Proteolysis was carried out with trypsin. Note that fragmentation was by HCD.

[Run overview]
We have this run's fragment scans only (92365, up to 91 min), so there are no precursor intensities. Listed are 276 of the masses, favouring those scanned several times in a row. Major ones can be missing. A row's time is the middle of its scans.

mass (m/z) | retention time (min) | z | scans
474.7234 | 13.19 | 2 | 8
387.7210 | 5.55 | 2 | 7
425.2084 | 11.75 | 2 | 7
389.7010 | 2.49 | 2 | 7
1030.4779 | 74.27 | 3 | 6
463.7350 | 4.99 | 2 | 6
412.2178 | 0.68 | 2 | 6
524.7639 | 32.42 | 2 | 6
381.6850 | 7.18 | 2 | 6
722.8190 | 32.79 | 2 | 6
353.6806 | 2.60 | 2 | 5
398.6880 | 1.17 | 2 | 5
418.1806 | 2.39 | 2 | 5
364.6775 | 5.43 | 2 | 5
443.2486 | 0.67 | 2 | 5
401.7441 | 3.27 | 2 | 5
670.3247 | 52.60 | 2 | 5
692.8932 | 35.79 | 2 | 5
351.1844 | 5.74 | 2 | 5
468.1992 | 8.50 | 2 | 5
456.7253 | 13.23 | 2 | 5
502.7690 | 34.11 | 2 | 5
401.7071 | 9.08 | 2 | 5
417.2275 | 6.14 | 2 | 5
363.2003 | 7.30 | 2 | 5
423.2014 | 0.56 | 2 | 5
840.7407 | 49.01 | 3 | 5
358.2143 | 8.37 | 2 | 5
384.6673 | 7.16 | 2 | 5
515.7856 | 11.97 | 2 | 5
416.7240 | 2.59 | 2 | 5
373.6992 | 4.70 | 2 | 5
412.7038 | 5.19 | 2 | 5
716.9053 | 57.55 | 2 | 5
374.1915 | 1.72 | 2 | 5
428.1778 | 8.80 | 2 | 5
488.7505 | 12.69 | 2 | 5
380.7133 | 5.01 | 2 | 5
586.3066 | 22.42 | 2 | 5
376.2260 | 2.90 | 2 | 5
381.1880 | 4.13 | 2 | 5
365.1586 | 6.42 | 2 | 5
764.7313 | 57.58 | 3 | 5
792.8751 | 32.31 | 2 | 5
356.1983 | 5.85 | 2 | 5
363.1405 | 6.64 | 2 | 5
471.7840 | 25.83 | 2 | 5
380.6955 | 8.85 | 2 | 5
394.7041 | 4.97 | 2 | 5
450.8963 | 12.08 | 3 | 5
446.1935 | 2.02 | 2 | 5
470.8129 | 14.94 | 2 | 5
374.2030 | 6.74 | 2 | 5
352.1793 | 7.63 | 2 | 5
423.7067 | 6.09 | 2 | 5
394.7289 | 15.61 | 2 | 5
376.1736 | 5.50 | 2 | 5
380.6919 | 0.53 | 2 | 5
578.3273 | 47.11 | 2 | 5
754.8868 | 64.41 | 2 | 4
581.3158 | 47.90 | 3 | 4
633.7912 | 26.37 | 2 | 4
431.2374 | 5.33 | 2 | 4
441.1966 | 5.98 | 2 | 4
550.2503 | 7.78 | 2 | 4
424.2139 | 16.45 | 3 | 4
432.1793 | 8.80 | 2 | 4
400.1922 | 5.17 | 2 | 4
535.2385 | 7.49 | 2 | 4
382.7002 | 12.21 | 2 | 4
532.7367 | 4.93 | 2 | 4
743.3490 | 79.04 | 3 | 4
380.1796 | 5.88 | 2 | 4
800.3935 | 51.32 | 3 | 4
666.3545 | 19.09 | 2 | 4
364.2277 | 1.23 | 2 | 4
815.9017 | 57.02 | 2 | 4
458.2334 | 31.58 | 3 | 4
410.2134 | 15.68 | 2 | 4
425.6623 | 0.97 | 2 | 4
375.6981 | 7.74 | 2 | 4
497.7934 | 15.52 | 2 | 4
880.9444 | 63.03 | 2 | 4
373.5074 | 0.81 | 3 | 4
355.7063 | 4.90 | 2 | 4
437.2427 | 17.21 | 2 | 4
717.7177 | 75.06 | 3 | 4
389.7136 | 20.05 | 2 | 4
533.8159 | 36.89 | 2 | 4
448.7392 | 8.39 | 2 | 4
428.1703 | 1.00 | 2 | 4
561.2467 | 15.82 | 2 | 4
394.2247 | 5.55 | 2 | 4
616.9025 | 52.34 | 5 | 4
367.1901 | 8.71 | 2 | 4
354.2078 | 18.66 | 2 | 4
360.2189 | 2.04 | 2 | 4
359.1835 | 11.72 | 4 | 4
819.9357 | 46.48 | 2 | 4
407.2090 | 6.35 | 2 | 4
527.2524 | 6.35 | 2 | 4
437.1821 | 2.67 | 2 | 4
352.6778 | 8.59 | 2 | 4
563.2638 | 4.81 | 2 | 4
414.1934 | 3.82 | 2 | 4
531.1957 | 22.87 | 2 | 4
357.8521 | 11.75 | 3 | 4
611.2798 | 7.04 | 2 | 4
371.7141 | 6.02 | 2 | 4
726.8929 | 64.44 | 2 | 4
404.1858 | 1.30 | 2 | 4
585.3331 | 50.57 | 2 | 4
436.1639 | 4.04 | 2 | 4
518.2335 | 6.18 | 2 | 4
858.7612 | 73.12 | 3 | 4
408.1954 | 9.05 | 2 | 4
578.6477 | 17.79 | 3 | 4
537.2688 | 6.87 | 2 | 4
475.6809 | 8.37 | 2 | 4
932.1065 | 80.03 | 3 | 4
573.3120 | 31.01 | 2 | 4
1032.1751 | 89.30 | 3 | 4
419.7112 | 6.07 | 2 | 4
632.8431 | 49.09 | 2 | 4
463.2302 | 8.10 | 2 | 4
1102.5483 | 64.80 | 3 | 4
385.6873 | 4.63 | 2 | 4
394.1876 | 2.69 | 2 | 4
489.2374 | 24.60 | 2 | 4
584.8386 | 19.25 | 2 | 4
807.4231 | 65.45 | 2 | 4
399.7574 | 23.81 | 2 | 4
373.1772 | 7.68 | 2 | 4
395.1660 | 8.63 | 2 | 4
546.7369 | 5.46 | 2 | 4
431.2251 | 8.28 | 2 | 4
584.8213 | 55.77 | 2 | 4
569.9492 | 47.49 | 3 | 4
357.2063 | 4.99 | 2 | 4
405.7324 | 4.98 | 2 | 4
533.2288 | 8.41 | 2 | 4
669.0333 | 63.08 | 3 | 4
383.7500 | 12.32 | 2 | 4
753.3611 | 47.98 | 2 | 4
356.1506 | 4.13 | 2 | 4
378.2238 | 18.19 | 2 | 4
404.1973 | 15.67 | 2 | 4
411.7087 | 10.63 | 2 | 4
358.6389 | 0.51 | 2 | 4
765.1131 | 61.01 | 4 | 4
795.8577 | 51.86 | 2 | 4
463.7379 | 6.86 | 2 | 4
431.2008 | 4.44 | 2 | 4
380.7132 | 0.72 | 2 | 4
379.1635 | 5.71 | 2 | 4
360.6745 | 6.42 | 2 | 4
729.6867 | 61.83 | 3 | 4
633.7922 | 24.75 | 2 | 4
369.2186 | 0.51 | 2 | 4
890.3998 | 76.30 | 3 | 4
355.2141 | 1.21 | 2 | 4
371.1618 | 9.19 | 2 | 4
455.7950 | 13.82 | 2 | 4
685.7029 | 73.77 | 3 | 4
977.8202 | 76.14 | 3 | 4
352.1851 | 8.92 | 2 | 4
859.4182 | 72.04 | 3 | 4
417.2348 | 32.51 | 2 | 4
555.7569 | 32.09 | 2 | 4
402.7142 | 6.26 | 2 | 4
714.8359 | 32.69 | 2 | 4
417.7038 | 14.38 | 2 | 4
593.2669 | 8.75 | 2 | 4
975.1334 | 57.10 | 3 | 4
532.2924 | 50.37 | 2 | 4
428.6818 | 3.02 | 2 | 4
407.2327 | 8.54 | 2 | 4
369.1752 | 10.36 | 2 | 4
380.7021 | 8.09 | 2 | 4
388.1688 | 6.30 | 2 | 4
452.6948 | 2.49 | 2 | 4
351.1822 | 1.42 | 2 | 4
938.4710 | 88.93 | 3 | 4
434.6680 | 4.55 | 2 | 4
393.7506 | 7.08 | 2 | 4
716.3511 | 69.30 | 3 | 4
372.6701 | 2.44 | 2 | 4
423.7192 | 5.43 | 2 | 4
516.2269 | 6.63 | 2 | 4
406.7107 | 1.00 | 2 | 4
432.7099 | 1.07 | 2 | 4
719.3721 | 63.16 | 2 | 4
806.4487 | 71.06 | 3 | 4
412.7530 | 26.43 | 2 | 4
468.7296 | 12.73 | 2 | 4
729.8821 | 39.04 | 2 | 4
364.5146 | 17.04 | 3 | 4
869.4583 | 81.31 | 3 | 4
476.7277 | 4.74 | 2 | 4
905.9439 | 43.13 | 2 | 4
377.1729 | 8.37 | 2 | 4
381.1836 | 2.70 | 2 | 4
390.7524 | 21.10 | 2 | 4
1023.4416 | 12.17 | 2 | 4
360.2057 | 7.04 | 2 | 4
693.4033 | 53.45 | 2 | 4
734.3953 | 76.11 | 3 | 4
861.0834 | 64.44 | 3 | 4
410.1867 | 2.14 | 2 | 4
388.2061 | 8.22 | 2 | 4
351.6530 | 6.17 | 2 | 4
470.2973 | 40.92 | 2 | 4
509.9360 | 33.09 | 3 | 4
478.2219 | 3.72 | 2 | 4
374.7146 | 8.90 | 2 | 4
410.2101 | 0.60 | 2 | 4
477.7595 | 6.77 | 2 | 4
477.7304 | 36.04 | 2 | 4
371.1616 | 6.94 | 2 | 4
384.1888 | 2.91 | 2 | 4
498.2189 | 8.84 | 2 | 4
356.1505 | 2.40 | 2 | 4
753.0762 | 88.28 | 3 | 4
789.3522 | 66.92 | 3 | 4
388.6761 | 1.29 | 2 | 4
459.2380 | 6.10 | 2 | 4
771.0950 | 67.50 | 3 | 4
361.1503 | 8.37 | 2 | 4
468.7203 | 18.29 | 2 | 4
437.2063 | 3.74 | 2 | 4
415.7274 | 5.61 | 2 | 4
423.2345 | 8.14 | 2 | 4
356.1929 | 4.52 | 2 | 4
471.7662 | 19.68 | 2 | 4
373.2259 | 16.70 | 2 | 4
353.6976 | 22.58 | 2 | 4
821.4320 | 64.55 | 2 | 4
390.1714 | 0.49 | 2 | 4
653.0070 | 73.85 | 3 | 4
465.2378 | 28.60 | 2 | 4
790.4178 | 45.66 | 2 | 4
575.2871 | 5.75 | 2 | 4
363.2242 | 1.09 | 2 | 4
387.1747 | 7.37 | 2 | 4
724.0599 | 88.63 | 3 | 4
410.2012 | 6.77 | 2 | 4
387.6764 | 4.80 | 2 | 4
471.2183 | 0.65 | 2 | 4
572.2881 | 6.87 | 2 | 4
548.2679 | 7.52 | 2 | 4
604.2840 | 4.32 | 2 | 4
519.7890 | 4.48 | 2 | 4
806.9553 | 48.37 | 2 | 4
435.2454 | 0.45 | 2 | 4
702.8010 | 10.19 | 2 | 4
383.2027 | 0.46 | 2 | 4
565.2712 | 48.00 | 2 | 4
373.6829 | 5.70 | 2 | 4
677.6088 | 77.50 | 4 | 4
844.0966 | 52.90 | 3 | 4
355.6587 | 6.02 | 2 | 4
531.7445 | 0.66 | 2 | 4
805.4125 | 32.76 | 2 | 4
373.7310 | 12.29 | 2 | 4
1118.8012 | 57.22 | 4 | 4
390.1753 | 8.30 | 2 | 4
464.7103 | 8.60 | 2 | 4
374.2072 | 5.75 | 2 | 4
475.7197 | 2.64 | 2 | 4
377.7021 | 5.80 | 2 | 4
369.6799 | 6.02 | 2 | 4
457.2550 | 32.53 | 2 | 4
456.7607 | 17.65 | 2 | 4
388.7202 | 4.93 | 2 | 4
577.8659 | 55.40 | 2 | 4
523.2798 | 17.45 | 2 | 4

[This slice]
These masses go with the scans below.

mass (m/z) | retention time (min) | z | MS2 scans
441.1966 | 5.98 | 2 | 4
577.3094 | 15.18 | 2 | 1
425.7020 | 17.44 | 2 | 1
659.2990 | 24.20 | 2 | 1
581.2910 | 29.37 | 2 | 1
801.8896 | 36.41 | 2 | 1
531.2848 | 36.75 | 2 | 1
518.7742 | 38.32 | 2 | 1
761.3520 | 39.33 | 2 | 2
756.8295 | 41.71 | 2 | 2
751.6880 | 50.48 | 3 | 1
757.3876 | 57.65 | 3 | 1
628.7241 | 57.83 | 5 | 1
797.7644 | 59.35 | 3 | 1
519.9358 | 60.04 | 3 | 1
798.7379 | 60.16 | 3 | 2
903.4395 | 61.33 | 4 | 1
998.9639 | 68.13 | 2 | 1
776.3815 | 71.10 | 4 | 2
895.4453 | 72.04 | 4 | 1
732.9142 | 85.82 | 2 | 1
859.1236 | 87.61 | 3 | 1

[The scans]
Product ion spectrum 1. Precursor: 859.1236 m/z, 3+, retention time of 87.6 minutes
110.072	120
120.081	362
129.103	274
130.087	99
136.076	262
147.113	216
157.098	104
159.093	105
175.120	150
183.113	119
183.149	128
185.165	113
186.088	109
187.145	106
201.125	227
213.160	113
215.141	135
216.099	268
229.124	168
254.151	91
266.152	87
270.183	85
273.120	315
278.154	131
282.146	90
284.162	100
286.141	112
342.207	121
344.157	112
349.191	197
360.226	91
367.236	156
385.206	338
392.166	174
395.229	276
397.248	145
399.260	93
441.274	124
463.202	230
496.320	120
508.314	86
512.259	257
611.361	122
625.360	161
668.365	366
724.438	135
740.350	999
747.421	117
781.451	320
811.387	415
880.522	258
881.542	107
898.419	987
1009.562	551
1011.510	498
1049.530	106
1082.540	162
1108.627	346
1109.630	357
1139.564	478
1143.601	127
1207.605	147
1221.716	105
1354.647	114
Interpretation: VGLDPSVLVEVISQGAISAPMYAMK 99%
Fragment ions: 129.103 (a2), 130.087 (y1-17), 136.076 (Y immonium), 147.113 (y1), 157.098 (b2), 183.113 (IS-18 internal), 185.165 (VL-28 internal), 186.088 (QG internal), 201.125 (IS internal), 213.160 (VL internal), 216.099 (SQ internal), 266.152 (PSV-18 internal), 270.183 (b3), 273.120 (SQG internal), 278.154 (y2), 284.162 (PSV internal), 286.141 (GLD internal), 342.207 (LVE internal), 344.157 (SQGA internal), 349.191 (y3), 385.206 (b4), 392.166 (PMY internal), 397.248 (PSVL internal), 399.260 (SVLV internal), 441.274 (VLVE internal), 463.202 (APMY internal), 512.259 (y4), 625.360 (PSVLVE internal), 668.365 (b7), 740.350 (y6), 781.451 (b8), 811.387 (y7), 880.522 (b9), 898.419 (y8), 1009.562 (b10), 1011.510 (y9), 1082.540 (y10), 1108.627 (b11), 1109.630 (b11+i), 1139.564 (y11), 1221.716 (b12), 1354.647 (y13)

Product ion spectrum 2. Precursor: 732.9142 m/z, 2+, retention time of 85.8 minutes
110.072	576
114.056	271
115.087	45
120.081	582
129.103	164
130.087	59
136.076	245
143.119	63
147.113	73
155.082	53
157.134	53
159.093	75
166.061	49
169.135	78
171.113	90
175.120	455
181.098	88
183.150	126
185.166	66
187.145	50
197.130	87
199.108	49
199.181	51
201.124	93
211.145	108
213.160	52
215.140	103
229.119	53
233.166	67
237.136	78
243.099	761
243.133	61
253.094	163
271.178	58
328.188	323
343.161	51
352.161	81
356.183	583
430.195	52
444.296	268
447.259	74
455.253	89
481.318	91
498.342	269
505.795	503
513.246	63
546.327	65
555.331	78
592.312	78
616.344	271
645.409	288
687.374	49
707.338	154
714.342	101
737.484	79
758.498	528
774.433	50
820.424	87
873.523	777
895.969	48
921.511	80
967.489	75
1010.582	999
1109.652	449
Interpretation: (+42.01)-AEIVHDLFPLIR 99%
Fragment ions: 110.072 (H immonium), 114.056 (b1), 120.081 (F immonium), 175.120 (y1), 183.150 (PL-28 internal), 185.166 (IV-28 internal), 201.124 (DL-28 internal), 211.145 (PL internal), 213.160 (IV internal), 215.140 (EI-28 internal), 229.119 (DL internal), 237.136 (VH internal), 243.099 (b2), 243.133 (EI internal), 253.094 (HD internal), 271.178 (y2-17), 328.188 (a3), 352.161 (VHD internal), 356.183 (b3), 455.253 (b4), 481.318 (y4-17), 498.342 (y4), 505.795 (y8^2), 513.246 (HDLF internal), 546.327 (y9-18^2), 555.331 (y9^2), 592.312 (b5), 645.409 (y5), 707.338 (b6), 758.498 (y6), 820.424 (b7), 873.523 (y7), 967.489 (b8), 1010.582 (y8), 1109.652 (y9)

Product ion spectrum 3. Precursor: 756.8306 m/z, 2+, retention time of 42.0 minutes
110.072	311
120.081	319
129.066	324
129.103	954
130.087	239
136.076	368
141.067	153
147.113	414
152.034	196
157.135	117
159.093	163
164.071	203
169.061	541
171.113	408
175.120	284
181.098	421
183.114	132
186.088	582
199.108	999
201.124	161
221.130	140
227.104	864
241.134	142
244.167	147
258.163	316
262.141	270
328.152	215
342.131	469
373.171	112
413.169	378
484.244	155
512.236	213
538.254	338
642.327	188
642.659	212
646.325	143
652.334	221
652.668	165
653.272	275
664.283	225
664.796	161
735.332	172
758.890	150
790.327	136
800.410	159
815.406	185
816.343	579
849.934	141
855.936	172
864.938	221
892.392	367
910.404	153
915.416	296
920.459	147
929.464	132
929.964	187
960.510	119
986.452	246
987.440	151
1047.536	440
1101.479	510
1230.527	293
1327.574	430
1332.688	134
Interpretation: GQPEDAVYDFEDK 99%
Fragment ions: 120.081 (F immonium), 129.103 (y1-18), 130.087 (y1-17), 136.076 (Y immonium), 147.113 (y1), 169.061 (b2-17), 186.088 (b2), 262.141 (y2), 342.131 (PED internal), 373.171 (y3-18), 413.169 (PEDA internal), 512.236 (PEDAV internal), 538.254 (y4), 816.343 (y6), 915.416 (y7), 986.452 (y8), 1101.479 (y9), 1230.527 (y10), 1327.574 (y11)

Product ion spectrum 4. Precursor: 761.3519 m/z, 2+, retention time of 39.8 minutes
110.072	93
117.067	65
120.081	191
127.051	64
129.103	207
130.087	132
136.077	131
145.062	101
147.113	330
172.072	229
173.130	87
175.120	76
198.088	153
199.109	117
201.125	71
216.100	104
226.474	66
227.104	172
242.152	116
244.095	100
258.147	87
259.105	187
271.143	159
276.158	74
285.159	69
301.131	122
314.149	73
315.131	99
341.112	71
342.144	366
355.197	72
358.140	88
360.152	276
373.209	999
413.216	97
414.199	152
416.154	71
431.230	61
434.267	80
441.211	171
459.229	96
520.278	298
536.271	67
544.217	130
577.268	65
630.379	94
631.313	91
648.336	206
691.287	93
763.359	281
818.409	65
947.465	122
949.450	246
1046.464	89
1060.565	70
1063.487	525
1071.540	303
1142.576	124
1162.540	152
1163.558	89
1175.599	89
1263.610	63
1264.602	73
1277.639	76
Interpretation: SGNTVNWDQFPEK 99%
Fragment ions: 117.067 (a2), 120.081 (F immonium), 127.051 (b2-18), 129.103 (y1-18), 130.087 (y1-17), 145.062 (b2), 147.113 (y1), 172.072 (GN internal), 173.130 (TV-28 internal), 198.088 (NT-18 internal), 199.109 (PE-28 internal), 201.125 (TV internal), 216.100 (NT internal), 227.104 (PE internal), 244.095 (DQ internal), 258.147 (y2-18), 259.105 (b3), 276.158 (y2), 301.131 (NW internal), 342.144 (b4-18), 355.197 (y3-18), 360.152 (b4), 373.209 (y3), 441.211 (b5-18), 520.278 (y4), 544.217 (NWDQ internal), 631.313 (y5-17), 648.336 (y5), 763.359 (y6), 949.450 (y7), 1046.464 (y8-17), 1063.487 (y8), 1263.610 (y10)

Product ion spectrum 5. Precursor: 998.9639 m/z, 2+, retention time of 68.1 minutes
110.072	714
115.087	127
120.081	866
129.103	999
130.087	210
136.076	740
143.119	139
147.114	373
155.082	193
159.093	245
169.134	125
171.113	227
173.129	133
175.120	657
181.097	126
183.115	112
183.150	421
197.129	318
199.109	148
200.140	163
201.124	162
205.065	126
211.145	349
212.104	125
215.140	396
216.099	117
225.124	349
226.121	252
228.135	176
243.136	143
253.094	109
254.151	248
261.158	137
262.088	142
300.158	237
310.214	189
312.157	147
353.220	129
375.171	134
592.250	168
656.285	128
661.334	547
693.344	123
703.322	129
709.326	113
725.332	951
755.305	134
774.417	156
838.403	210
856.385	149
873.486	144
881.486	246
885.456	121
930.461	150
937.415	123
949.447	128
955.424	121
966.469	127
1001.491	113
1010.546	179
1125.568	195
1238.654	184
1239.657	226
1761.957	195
Interpretation: unassigned

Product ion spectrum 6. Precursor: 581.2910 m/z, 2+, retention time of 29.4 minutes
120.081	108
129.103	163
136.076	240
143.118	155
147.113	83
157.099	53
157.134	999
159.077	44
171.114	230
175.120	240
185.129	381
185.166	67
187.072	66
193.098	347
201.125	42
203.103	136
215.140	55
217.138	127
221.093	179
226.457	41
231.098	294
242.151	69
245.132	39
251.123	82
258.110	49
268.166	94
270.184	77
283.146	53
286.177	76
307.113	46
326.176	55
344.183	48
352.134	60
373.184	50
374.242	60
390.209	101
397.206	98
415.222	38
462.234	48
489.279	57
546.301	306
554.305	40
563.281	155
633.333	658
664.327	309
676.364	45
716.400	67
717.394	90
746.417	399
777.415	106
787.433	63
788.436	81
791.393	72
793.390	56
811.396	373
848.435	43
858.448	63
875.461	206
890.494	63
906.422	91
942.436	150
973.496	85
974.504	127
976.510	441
Interpretation: GVVDSAIDTER 90%
Fragment ions: 129.103 (a2), 157.099 (b2), 175.120 (y1), 791.393 (y7), 906.422 (y8)
Another precursor seems to contribute: GYMFTTSAER, charge 2, m/z 581.76; its peaks: 221.093 (b2), 352.134 (b3), 462.234 (y4), 563.281 (y5), 664.327 (y6), 811.396 (y7), 942.436 (y8)

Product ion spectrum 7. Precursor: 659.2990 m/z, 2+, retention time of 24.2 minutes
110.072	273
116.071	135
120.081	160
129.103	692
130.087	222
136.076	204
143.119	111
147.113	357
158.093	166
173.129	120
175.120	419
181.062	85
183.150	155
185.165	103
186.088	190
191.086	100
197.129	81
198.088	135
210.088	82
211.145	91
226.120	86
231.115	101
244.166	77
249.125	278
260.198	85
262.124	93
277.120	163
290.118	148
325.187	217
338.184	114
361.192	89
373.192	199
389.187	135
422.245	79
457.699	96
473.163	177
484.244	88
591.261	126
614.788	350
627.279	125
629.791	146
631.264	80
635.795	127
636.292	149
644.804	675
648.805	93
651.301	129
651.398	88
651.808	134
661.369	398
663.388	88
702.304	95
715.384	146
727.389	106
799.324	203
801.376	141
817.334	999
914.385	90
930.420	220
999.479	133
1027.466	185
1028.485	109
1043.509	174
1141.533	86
Interpretation: ERDTEADPLNAS 99%
Fragment ions: 457.699 (b8^2), 484.244 (y5-17), 631.264 (b5), 702.304 (b6), 799.324 (b7-18), 817.334 (b7), 914.385 (b8), 999.479 (a9), 1027.466 (b9)

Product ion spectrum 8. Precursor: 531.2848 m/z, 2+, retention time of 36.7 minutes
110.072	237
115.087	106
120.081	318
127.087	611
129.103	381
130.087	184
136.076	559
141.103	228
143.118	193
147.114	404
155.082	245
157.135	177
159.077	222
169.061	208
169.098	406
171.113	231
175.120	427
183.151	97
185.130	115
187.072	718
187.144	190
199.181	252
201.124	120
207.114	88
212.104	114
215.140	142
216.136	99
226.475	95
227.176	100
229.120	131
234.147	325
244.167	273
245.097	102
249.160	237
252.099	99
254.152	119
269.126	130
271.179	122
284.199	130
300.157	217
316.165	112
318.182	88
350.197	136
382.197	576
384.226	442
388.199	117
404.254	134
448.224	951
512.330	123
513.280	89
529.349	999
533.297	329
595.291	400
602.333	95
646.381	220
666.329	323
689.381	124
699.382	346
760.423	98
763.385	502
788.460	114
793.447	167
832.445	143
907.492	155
Interpretation: GPNFIEGISK 99%
Fragment ions: 120.081 (F immonium), 127.087 (a2), 129.103 (y1-18), 130.087 (y1-17), 147.114 (y1), 155.082 (b2), 216.136 (y2-18), 234.147 (y2), 252.099 (b3-17), 269.126 (b3), 404.254 (y4), 533.297 (y5), 646.381 (y6), 793.447 (y7), 907.492 (y8)
Another precursor seems to contribute: EGLPAFPM(+15.99)GK, charge 2, m/z 531.77; its peaks: 187.072 (b2), 300.157 (b3), 448.224 (y4), 595.291 (y5), 666.329 (y6), 763.385 (y7)

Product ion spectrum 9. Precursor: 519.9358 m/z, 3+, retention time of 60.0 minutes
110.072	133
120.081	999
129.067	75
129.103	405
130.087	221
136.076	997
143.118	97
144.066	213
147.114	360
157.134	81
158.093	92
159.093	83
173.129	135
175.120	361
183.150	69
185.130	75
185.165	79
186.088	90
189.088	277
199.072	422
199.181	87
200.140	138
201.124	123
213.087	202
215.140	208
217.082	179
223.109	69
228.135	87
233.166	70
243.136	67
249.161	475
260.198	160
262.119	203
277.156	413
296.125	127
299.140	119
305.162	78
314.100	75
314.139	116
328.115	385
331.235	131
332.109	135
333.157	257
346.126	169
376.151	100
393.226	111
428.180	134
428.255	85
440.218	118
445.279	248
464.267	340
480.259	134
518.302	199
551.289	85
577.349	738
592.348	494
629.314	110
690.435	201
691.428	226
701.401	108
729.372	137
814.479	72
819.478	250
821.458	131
Interpretation: IYYPDTNVFNALK 99%
Fragment ions: 120.081 (F immonium), 129.103 (y1-18), 130.087 (y1-17), 136.076 (Y immonium), 147.114 (y1), 249.161 (a2), 260.198 (y2), 277.156 (b2), 331.235 (y3), 333.157 (FNA internal), 376.151 (YPD internal), 428.180 (PDTN internal), 428.255 (y4-17), 440.218 (b3), 445.279 (y4), 551.289 (y10-17^2), 592.348 (y5)

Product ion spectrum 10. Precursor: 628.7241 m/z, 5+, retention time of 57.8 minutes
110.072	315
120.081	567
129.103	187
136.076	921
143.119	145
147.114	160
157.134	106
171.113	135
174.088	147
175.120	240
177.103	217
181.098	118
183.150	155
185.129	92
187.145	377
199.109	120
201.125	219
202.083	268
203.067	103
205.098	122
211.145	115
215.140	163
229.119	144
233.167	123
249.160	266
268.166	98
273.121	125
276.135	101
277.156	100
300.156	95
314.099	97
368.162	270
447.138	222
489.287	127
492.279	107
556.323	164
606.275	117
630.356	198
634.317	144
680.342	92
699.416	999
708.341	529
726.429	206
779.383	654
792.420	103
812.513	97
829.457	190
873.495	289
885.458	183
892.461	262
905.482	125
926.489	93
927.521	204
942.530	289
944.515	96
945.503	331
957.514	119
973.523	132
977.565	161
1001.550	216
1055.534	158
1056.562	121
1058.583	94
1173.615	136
Interpretation: NSATLAGSMFTLHASQVHIDLPTLTDRDK 90%
Fragment ions: 110.072 (H immonium), 120.081 (F immonium), 129.103 (y1-18), 147.114 (y1), 174.088 (a2), 202.083 (b2), 273.121 (b3), 634.317 (y5), 945.503 (y8), 1058.583 (y9), 1173.615 (y10)

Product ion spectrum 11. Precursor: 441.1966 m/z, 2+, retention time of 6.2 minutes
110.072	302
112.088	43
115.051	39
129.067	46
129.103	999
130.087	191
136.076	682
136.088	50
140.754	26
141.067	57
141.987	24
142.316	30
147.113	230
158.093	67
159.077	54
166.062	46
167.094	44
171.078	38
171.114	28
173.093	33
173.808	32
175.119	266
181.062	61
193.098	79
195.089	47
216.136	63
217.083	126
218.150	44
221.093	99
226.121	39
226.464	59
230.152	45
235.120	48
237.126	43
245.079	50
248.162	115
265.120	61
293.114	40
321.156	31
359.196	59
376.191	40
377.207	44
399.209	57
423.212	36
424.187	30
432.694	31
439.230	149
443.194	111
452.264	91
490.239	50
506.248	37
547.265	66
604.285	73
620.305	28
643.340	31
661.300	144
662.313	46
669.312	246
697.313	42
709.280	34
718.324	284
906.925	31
Interpretation: YGGGGSGGGGR 95%
Fragment ions: 112.088 (R-17 immonium), 136.076 (Y immonium), 158.093 (y1-17), 175.119 (y1), 193.098 (a2), 221.093 (b2), 490.239 (y6), 547.265 (y7), 604.285 (y8), 661.300 (y9), 718.324 (y10)

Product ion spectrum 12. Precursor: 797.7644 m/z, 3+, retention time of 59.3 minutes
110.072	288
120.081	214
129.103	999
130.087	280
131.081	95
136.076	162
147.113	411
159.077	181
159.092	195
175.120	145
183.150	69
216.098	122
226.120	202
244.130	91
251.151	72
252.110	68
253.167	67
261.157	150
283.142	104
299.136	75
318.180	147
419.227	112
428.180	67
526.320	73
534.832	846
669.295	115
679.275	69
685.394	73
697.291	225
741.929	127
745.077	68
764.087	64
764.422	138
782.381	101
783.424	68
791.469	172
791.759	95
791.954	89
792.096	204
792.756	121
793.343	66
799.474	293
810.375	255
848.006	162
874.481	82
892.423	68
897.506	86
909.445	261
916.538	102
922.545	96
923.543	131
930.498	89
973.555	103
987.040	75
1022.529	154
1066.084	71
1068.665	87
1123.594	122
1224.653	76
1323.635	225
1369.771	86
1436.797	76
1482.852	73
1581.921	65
Interpretation: TGGTENHLVLWDLRPLGLTGNK 99%
Fragment ions: 110.072 (H immonium), 129.103 (y1-18), 130.087 (y1-17), 131.081 (y2^2), 147.113 (y1), 159.077 (b2), 159.092 (W immonium), 216.098 (b3), 244.130 (y2-17), 251.151 (HL internal), 252.110 (NH internal), 261.157 (y2), 299.136 (b4-18), 318.180 (y3), 419.227 (y4), 428.180 (b5-18), 526.320 (y10-17^2), 534.832 (y10^2), 669.295 (a7), 679.275 (b7-18), 685.394 (y12^2), 697.291 (b7), 741.929 (y13^2), 745.077 (y20^3), 764.087 (y21^3), 764.422 (y21^3+i), 782.381 (a8), 791.469 (y14^2), 791.759 (precursor-18^3), 792.096 (precursor-17^3), 793.343 (b8-17), 799.474 (y8), 810.375 (b8), 848.006 (y15^2), 892.423 (b9-17), 909.445 (b9), 916.538 (y16^2), 930.498 (b17^2), 973.555 (y17^2), 987.040 (b18^2), 1022.529 (b10), 1066.084 (b20^2), 1068.665 (y10), 1323.635 (b12), 1369.771 (y12), 1482.852 (y13), 1581.921 (y14)

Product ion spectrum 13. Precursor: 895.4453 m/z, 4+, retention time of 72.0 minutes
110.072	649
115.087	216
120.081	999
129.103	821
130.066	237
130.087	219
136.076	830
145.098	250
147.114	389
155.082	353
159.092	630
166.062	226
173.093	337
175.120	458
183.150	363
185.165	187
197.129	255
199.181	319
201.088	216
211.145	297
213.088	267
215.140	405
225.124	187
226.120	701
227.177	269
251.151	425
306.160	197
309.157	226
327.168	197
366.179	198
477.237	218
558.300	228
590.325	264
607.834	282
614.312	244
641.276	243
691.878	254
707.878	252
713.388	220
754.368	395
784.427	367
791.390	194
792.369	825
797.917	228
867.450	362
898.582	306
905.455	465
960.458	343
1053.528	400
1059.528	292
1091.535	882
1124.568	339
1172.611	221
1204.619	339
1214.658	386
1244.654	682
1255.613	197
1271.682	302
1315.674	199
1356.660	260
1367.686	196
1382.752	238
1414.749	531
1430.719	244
Interpretation: IHDLIGIHTDVPAPDMGTNPQTMAWILDEYSK 90%
Fragment ions: 110.072 (H immonium), 129.103 (y1-18), 130.087 (y1-17), 136.076 (Y immonium), 147.114 (y1), 159.092 (W immonium), 251.151 (b2), 309.157 (PQT-18 internal), 327.168 (PQT internal), 366.179 (b3), 558.300 (b10^2), 607.834 (b11^2), 641.276 (y5), 691.878 (b13^2), 754.368 (y6), 791.390 (y13^2), 797.917 (b15^2), 867.450 (y7), 1053.528 (y8), 1124.568 (y9), 1214.658 (b11), 1255.613 (y10), 1356.660 (y11), 1382.752 (b13)

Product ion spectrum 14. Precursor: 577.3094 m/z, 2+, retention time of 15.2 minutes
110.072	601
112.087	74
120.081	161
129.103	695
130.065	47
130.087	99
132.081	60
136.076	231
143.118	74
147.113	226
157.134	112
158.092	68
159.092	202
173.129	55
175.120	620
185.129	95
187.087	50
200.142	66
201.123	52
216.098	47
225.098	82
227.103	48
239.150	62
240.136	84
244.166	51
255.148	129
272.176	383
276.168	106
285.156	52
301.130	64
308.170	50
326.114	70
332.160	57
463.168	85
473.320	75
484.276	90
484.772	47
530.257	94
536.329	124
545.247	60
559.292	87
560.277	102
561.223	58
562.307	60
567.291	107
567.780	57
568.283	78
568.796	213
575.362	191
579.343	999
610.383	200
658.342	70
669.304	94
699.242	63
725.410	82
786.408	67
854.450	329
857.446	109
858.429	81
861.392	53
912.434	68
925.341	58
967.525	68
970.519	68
Interpretation: WIEDHGLKR 99%
Fragment ions: 110.072 (H immonium), 112.087 (R-17 immonium), 158.092 (y1-17), 159.092 (W immonium), 175.120 (y1), 272.176 (a2), 308.170 (HGL internal), 473.320 (y4), 484.276 (y8^2), 568.796 (precursor-17^2), 610.383 (y5), 725.410 (y6), 854.450 (y7), 967.525 (y8)

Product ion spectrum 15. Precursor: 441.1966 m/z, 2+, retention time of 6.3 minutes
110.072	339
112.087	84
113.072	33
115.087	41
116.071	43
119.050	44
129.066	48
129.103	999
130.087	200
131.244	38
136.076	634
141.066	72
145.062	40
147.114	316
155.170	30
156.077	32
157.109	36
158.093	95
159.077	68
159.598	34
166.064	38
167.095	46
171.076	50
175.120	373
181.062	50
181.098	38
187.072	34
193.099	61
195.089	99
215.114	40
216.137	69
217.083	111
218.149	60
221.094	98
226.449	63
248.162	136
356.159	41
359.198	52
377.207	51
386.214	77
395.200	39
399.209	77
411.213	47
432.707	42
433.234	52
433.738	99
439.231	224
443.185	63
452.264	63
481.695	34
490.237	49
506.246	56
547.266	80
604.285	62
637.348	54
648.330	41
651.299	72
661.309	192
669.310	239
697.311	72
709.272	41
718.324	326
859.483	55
Same precursor as scan 11 and at about the same time. Recurring here: that scan's b2, y1, y6, y7, y8, y9 and y10.
Interpretation: YGGGGSGGGGR 95%
Fragment ions: 112.087 (R-17 immonium), 136.076 (Y immonium), 157.109 (y1-18), 158.093 (y1-17), 175.120 (y1), 193.099 (a2), 215.114 (y2-17), 221.094 (b2), 490.237 (y6), 547.266 (y7), 604.285 (y8), 661.309 (y9), 718.324 (y10)

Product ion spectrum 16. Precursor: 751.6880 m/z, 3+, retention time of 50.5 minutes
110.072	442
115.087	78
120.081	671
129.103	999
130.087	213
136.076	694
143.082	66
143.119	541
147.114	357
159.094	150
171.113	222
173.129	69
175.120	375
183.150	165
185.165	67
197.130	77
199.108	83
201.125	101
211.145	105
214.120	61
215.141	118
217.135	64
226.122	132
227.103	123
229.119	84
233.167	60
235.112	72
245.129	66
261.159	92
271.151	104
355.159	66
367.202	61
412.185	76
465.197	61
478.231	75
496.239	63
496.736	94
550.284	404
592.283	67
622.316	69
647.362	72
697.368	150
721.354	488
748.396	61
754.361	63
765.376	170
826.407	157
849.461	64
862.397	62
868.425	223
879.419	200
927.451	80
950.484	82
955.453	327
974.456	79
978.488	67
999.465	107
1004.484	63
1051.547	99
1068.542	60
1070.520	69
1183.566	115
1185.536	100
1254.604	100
Interpretation: NRPLTDEELDAMFPQEGYK 99%
Fragment ions: 120.081 (F immonium), 129.103 (y1-18), 130.087 (y1-17), 136.076 (Y immonium), 147.114 (y1), 183.150 (PL-28 internal), 197.130 (LT-18 internal), 201.125 (LD-28 internal), 211.145 (PL internal), 215.141 (LT internal), 217.135 (FP-28 internal), 226.122 (PQ internal), 229.119 (LD internal), 245.129 (FP internal), 271.151 (b2), 367.202 (y3), 412.185 (PQEG internal), 478.231 (b8^2), 496.239 (y4), 592.283 (b10^2), 697.368 (b6), 721.354 (y6), 826.407 (b7), 868.425 (y7), 879.419 (b15^2), 955.453 (b8), 999.465 (y8), 1068.542 (b9), 1070.520 (y9), 1183.566 (b10), 1185.536 (y10), 1254.604 (b11)

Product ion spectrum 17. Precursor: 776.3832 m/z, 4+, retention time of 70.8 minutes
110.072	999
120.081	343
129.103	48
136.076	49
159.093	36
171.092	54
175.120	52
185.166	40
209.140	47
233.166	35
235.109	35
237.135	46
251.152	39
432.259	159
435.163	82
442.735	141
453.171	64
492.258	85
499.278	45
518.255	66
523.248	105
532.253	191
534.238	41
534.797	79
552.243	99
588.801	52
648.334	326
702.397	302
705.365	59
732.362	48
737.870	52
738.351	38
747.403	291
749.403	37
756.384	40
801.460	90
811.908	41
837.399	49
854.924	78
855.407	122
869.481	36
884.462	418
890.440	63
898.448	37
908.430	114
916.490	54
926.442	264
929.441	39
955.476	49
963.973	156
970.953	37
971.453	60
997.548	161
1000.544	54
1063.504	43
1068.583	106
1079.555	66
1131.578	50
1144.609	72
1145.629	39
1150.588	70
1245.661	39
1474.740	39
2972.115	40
Interpretation: EGEHVFGVAHIFASFNDTFIHVTDLSGR 99%
Fragment ions: 110.072 (H immonium), 120.081 (F immonium), 175.120 (y1), 209.140 (HV-28 internal), 235.109 (SF internal), 237.135 (HV internal), 251.152 (HI internal), 432.259 (y4), 435.163 (b4-18), 442.735 (y8^2), 453.171 (b4), 499.278 (y9^2), 523.248 (b10-18^2), 532.253 (b10^2), 534.238 (b5-18), 552.243 (b5), 588.801 (b11^2), 648.334 (y6), 732.362 (b14-18^2), 737.870 (y13^2), 747.403 (y7), 837.399 (b8-18), 854.924 (y15^2), 855.407 (b8), 884.462 (y8), 890.440 (y16^2), 898.448 (a9), 908.430 (b9-18), 926.442 (b9), 929.441 (b17^2), 963.973 (y17^2), 970.953 (b18-18^2), 971.453 (b18-17^2), 997.548 (y9), 1063.504 (b10), 1144.609 (y10), 1245.661 (y11), 1474.740 (y13)

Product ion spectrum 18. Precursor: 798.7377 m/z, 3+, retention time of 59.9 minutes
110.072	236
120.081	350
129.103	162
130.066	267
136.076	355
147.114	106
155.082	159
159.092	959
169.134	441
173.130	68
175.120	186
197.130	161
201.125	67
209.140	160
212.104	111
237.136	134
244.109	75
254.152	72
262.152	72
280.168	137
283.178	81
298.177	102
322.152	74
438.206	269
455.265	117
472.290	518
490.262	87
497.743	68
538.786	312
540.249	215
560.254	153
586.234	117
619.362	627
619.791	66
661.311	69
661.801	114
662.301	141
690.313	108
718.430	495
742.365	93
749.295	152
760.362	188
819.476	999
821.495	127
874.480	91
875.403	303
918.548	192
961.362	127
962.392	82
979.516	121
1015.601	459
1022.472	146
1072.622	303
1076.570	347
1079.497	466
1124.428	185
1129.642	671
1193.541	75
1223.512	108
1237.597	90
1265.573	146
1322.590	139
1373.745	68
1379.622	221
Interpretation: HVGHETVDFGWGGPVTVFPLSR 99%
Fragment ions: 110.072 (H immonium), 120.081 (F immonium), 155.082 (GP internal), 159.092 (W immonium), 169.134 (PV-28 internal), 173.130 (TV-28 internal), 175.120 (y1), 197.130 (PV internal), 201.125 (TV internal), 209.140 (a2), 212.104 (GGP internal), 237.136 (b2), 244.109 (GW internal), 254.152 (GPV internal), 262.152 (y2), 280.168 (PVT-18 internal), 298.177 (PVT internal), 322.152 (b6-18^2), 438.206 (b8^2), 455.265 (y4-17), 472.290 (y4), 540.249 (b10^2), 560.254 (b5), 619.362 (y5), 661.311 (b6), 661.801 (b12^2), 662.301 (b12^2+i), 690.313 (b13^2), 718.430 (y6), 742.365 (b7-18), 819.476 (y7), 875.403 (b8), 918.548 (y8), 1015.601 (y9), 1022.472 (b9), 1072.622 (y10), 1079.497 (b10), 1129.642 (y11), 1265.573 (b11), 1322.590 (b12), 1379.622 (b13)

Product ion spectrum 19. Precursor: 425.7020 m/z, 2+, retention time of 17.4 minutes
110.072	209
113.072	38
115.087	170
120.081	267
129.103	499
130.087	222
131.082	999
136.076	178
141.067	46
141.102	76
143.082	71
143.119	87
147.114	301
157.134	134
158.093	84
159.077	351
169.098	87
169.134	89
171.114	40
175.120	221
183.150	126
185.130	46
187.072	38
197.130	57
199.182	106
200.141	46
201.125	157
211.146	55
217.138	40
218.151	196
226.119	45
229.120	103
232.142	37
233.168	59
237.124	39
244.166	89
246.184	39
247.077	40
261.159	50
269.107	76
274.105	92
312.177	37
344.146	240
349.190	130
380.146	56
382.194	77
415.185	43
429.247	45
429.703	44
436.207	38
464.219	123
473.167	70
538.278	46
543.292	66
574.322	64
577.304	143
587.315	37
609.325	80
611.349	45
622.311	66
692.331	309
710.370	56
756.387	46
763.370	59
Interpretation: SADLDMAK 99%
Fragment ions: 129.103 (y1-18), 130.087 (y1-17), 131.082 (a2), 141.067 (b2-18), 147.114 (y1), 159.077 (b2), 187.072 (AD internal), 200.141 (y2-18), 201.125 (y2-17), 218.151 (y2), 229.120 (DL internal), 247.077 (DM internal), 274.105 (b3), 344.146 (DLD internal), 349.190 (y3), 415.185 (ADLD internal), 464.219 (y4), 577.304 (y5), 692.331 (y6), 763.370 (y7)

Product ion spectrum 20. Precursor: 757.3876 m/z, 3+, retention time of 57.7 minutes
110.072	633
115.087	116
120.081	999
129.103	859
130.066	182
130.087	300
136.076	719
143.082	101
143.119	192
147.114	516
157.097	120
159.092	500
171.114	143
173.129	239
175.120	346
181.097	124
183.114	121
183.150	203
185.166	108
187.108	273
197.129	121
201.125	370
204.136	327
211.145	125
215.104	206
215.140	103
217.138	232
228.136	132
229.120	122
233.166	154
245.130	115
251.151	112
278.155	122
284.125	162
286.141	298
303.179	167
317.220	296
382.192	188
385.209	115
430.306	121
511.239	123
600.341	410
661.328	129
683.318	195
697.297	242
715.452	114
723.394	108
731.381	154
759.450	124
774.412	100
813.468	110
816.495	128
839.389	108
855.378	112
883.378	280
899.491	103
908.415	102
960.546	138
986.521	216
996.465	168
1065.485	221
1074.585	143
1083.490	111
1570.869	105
Interpretation: MIHEGEWLSLNGSTGEVILGK 99%
Fragment ions: 110.072 (H immonium), 129.103 (y1-18), 130.087 (y1-17), 147.114 (y1), 159.092 (W immonium), 187.108 (y2-17), 204.136 (y2), 217.138 (a2), 245.130 (b2), 286.141 (GEV internal), 317.220 (y3), 382.192 (b3), 430.306 (y4), 511.239 (b4), 697.297 (b6), 715.452 (y7), 816.495 (y8), 883.378 (b7), 960.546 (y10), 996.465 (b8), 1065.485 (b9-18), 1074.585 (y11), 1083.490 (b9)

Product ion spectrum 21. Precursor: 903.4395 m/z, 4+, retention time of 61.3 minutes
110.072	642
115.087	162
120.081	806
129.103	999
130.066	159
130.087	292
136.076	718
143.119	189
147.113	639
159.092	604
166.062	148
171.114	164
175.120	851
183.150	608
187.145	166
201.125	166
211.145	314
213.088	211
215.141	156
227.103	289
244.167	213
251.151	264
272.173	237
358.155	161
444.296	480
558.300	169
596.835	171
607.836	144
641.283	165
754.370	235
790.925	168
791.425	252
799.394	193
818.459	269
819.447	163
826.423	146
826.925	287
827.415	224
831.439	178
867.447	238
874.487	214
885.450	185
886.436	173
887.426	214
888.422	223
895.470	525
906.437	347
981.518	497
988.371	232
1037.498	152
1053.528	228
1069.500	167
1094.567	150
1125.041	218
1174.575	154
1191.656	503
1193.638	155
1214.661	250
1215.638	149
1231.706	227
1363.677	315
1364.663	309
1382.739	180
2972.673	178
Relative to scan 13, the neutral mass is about 31.98 Da heavier. Shared peaks include scan 13's b11, b11^2, b13, y1, y5, y6, y7 and y8.
Interpretation: IHDLIGIHTDVPAPDM(+15.99)GTNPQTM(+15.99)AWILDEYSK 90%
Fragment ions: 110.072 (H immonium), 129.103 (y1-18), 130.087 (y1-17), 136.076 (Y immonium), 147.113 (y1), 159.092 (W immonium), 251.151 (b2), 558.300 (b10^2), 607.836 (b11^2), 641.283 (y5), 754.370 (y6), 799.394 (y13^2), 867.447 (y7), 1053.528 (y8), 1214.661 (b11), 1382.739 (b13)

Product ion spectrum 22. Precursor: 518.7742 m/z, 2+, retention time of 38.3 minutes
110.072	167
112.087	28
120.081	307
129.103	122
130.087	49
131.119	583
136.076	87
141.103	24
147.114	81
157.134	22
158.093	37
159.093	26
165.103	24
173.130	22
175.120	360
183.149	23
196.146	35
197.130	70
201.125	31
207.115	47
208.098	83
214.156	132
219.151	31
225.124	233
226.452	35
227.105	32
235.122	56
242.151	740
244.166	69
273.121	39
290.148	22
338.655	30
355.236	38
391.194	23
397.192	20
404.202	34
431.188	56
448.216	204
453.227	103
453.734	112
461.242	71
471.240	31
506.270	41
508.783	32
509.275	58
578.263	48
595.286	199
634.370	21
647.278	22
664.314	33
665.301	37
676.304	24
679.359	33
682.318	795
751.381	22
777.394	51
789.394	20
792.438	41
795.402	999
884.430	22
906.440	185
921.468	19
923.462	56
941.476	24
Interpretation: LQISFGTDR 99%
Fragment ions: 112.087 (R-17 immonium), 120.081 (F immonium), 158.093 (y1-17), 173.130 (IS-28 internal), 175.120 (y1), 201.125 (IS internal), 214.156 (a2), 225.124 (b2-17), 242.151 (b2), 273.121 (y2-17), 290.148 (y2), 355.236 (b3), 391.194 (y3), 431.188 (y4-17), 448.216 (y4), 453.227 (y8-18^2), 578.263 (y5-17), 595.286 (y5), 664.314 (y6-18), 682.318 (y6), 777.394 (y7-18), 795.402 (y7), 906.440 (y8-17), 923.462 (y8)

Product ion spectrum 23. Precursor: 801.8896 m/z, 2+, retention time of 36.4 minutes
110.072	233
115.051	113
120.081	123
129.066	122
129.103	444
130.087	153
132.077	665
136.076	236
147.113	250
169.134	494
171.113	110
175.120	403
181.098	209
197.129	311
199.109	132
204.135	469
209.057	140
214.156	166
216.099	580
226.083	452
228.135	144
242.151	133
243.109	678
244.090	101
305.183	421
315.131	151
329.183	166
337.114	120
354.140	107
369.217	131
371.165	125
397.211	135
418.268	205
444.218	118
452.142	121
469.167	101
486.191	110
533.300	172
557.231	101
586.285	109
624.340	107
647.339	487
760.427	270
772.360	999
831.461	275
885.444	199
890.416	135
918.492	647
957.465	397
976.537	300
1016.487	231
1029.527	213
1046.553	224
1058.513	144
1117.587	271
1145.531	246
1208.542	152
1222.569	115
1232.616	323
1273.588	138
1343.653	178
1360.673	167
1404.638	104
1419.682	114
Interpretation: NQQDAQSAINDLTGK 99%
Fragment ions: 129.103 (y1-18), 130.087 (y1-17), 147.113 (y1), 204.135 (y2), 216.099 (QS internal), 226.083 (b2-17), 228.135 (IN internal), 243.109 (b2), 305.183 (y3), 315.131 (QDA internal), 354.140 (b3-17), 371.165 (b3), 418.268 (y4), 469.167 (b4-17), 486.191 (b4), 533.300 (y5), 557.231 (b5), 647.339 (y6), 760.427 (y7), 831.461 (y8), 918.492 (y9), 1029.527 (y10-17), 1046.553 (y10), 1117.587 (y11), 1232.616 (y12), 1343.653 (y13-17), 1360.673 (y13)

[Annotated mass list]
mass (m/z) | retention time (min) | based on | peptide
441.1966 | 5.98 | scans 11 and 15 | YGGGGSGGGGR
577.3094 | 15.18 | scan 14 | WIEDHGLKR
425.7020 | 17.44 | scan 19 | SADLDMAK
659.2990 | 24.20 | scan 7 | ERDTEADPLNAS
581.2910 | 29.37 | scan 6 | GVVDSAIDTER
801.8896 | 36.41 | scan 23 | NQQDAQSAINDLTGK
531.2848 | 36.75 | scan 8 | GPNFIEGISK
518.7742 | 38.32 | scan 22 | LQISFGTDR
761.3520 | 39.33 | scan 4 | SGNTVNWDQFPEK
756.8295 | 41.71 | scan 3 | GQPEDAVYDFEDK
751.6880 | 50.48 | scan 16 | NRPLTDEELDAMFPQEGYK
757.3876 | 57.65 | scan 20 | MIHEGEWLSLNGSTGEVILGK
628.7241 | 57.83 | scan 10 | NSATLAGSMFTLHASQVHIDLPTLTDRDK
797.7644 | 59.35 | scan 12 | TGGTENHLVLWDLRPLGLTGNK
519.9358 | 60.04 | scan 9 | IYYPDTNVFNALK
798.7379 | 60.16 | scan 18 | HVGHETVDFGWGGPVTVFPLSR
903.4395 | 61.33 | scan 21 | IHDLIGIHTDVPAPDM(+15.99)GTNPQTM(+15.99)AWILDEYSK
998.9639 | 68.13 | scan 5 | not assigned
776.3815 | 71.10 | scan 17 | EGEHVFGVAHIFASFNDTFIHVTDLSGR
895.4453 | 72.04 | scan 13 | IHDLIGIHTDVPAPDMGTNPQTMAWILDEYSK
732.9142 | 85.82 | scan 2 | (+42.01)-AEIVHDLFPLIR
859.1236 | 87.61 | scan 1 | VGLDPSVLVEVISQGAISAPMYAMK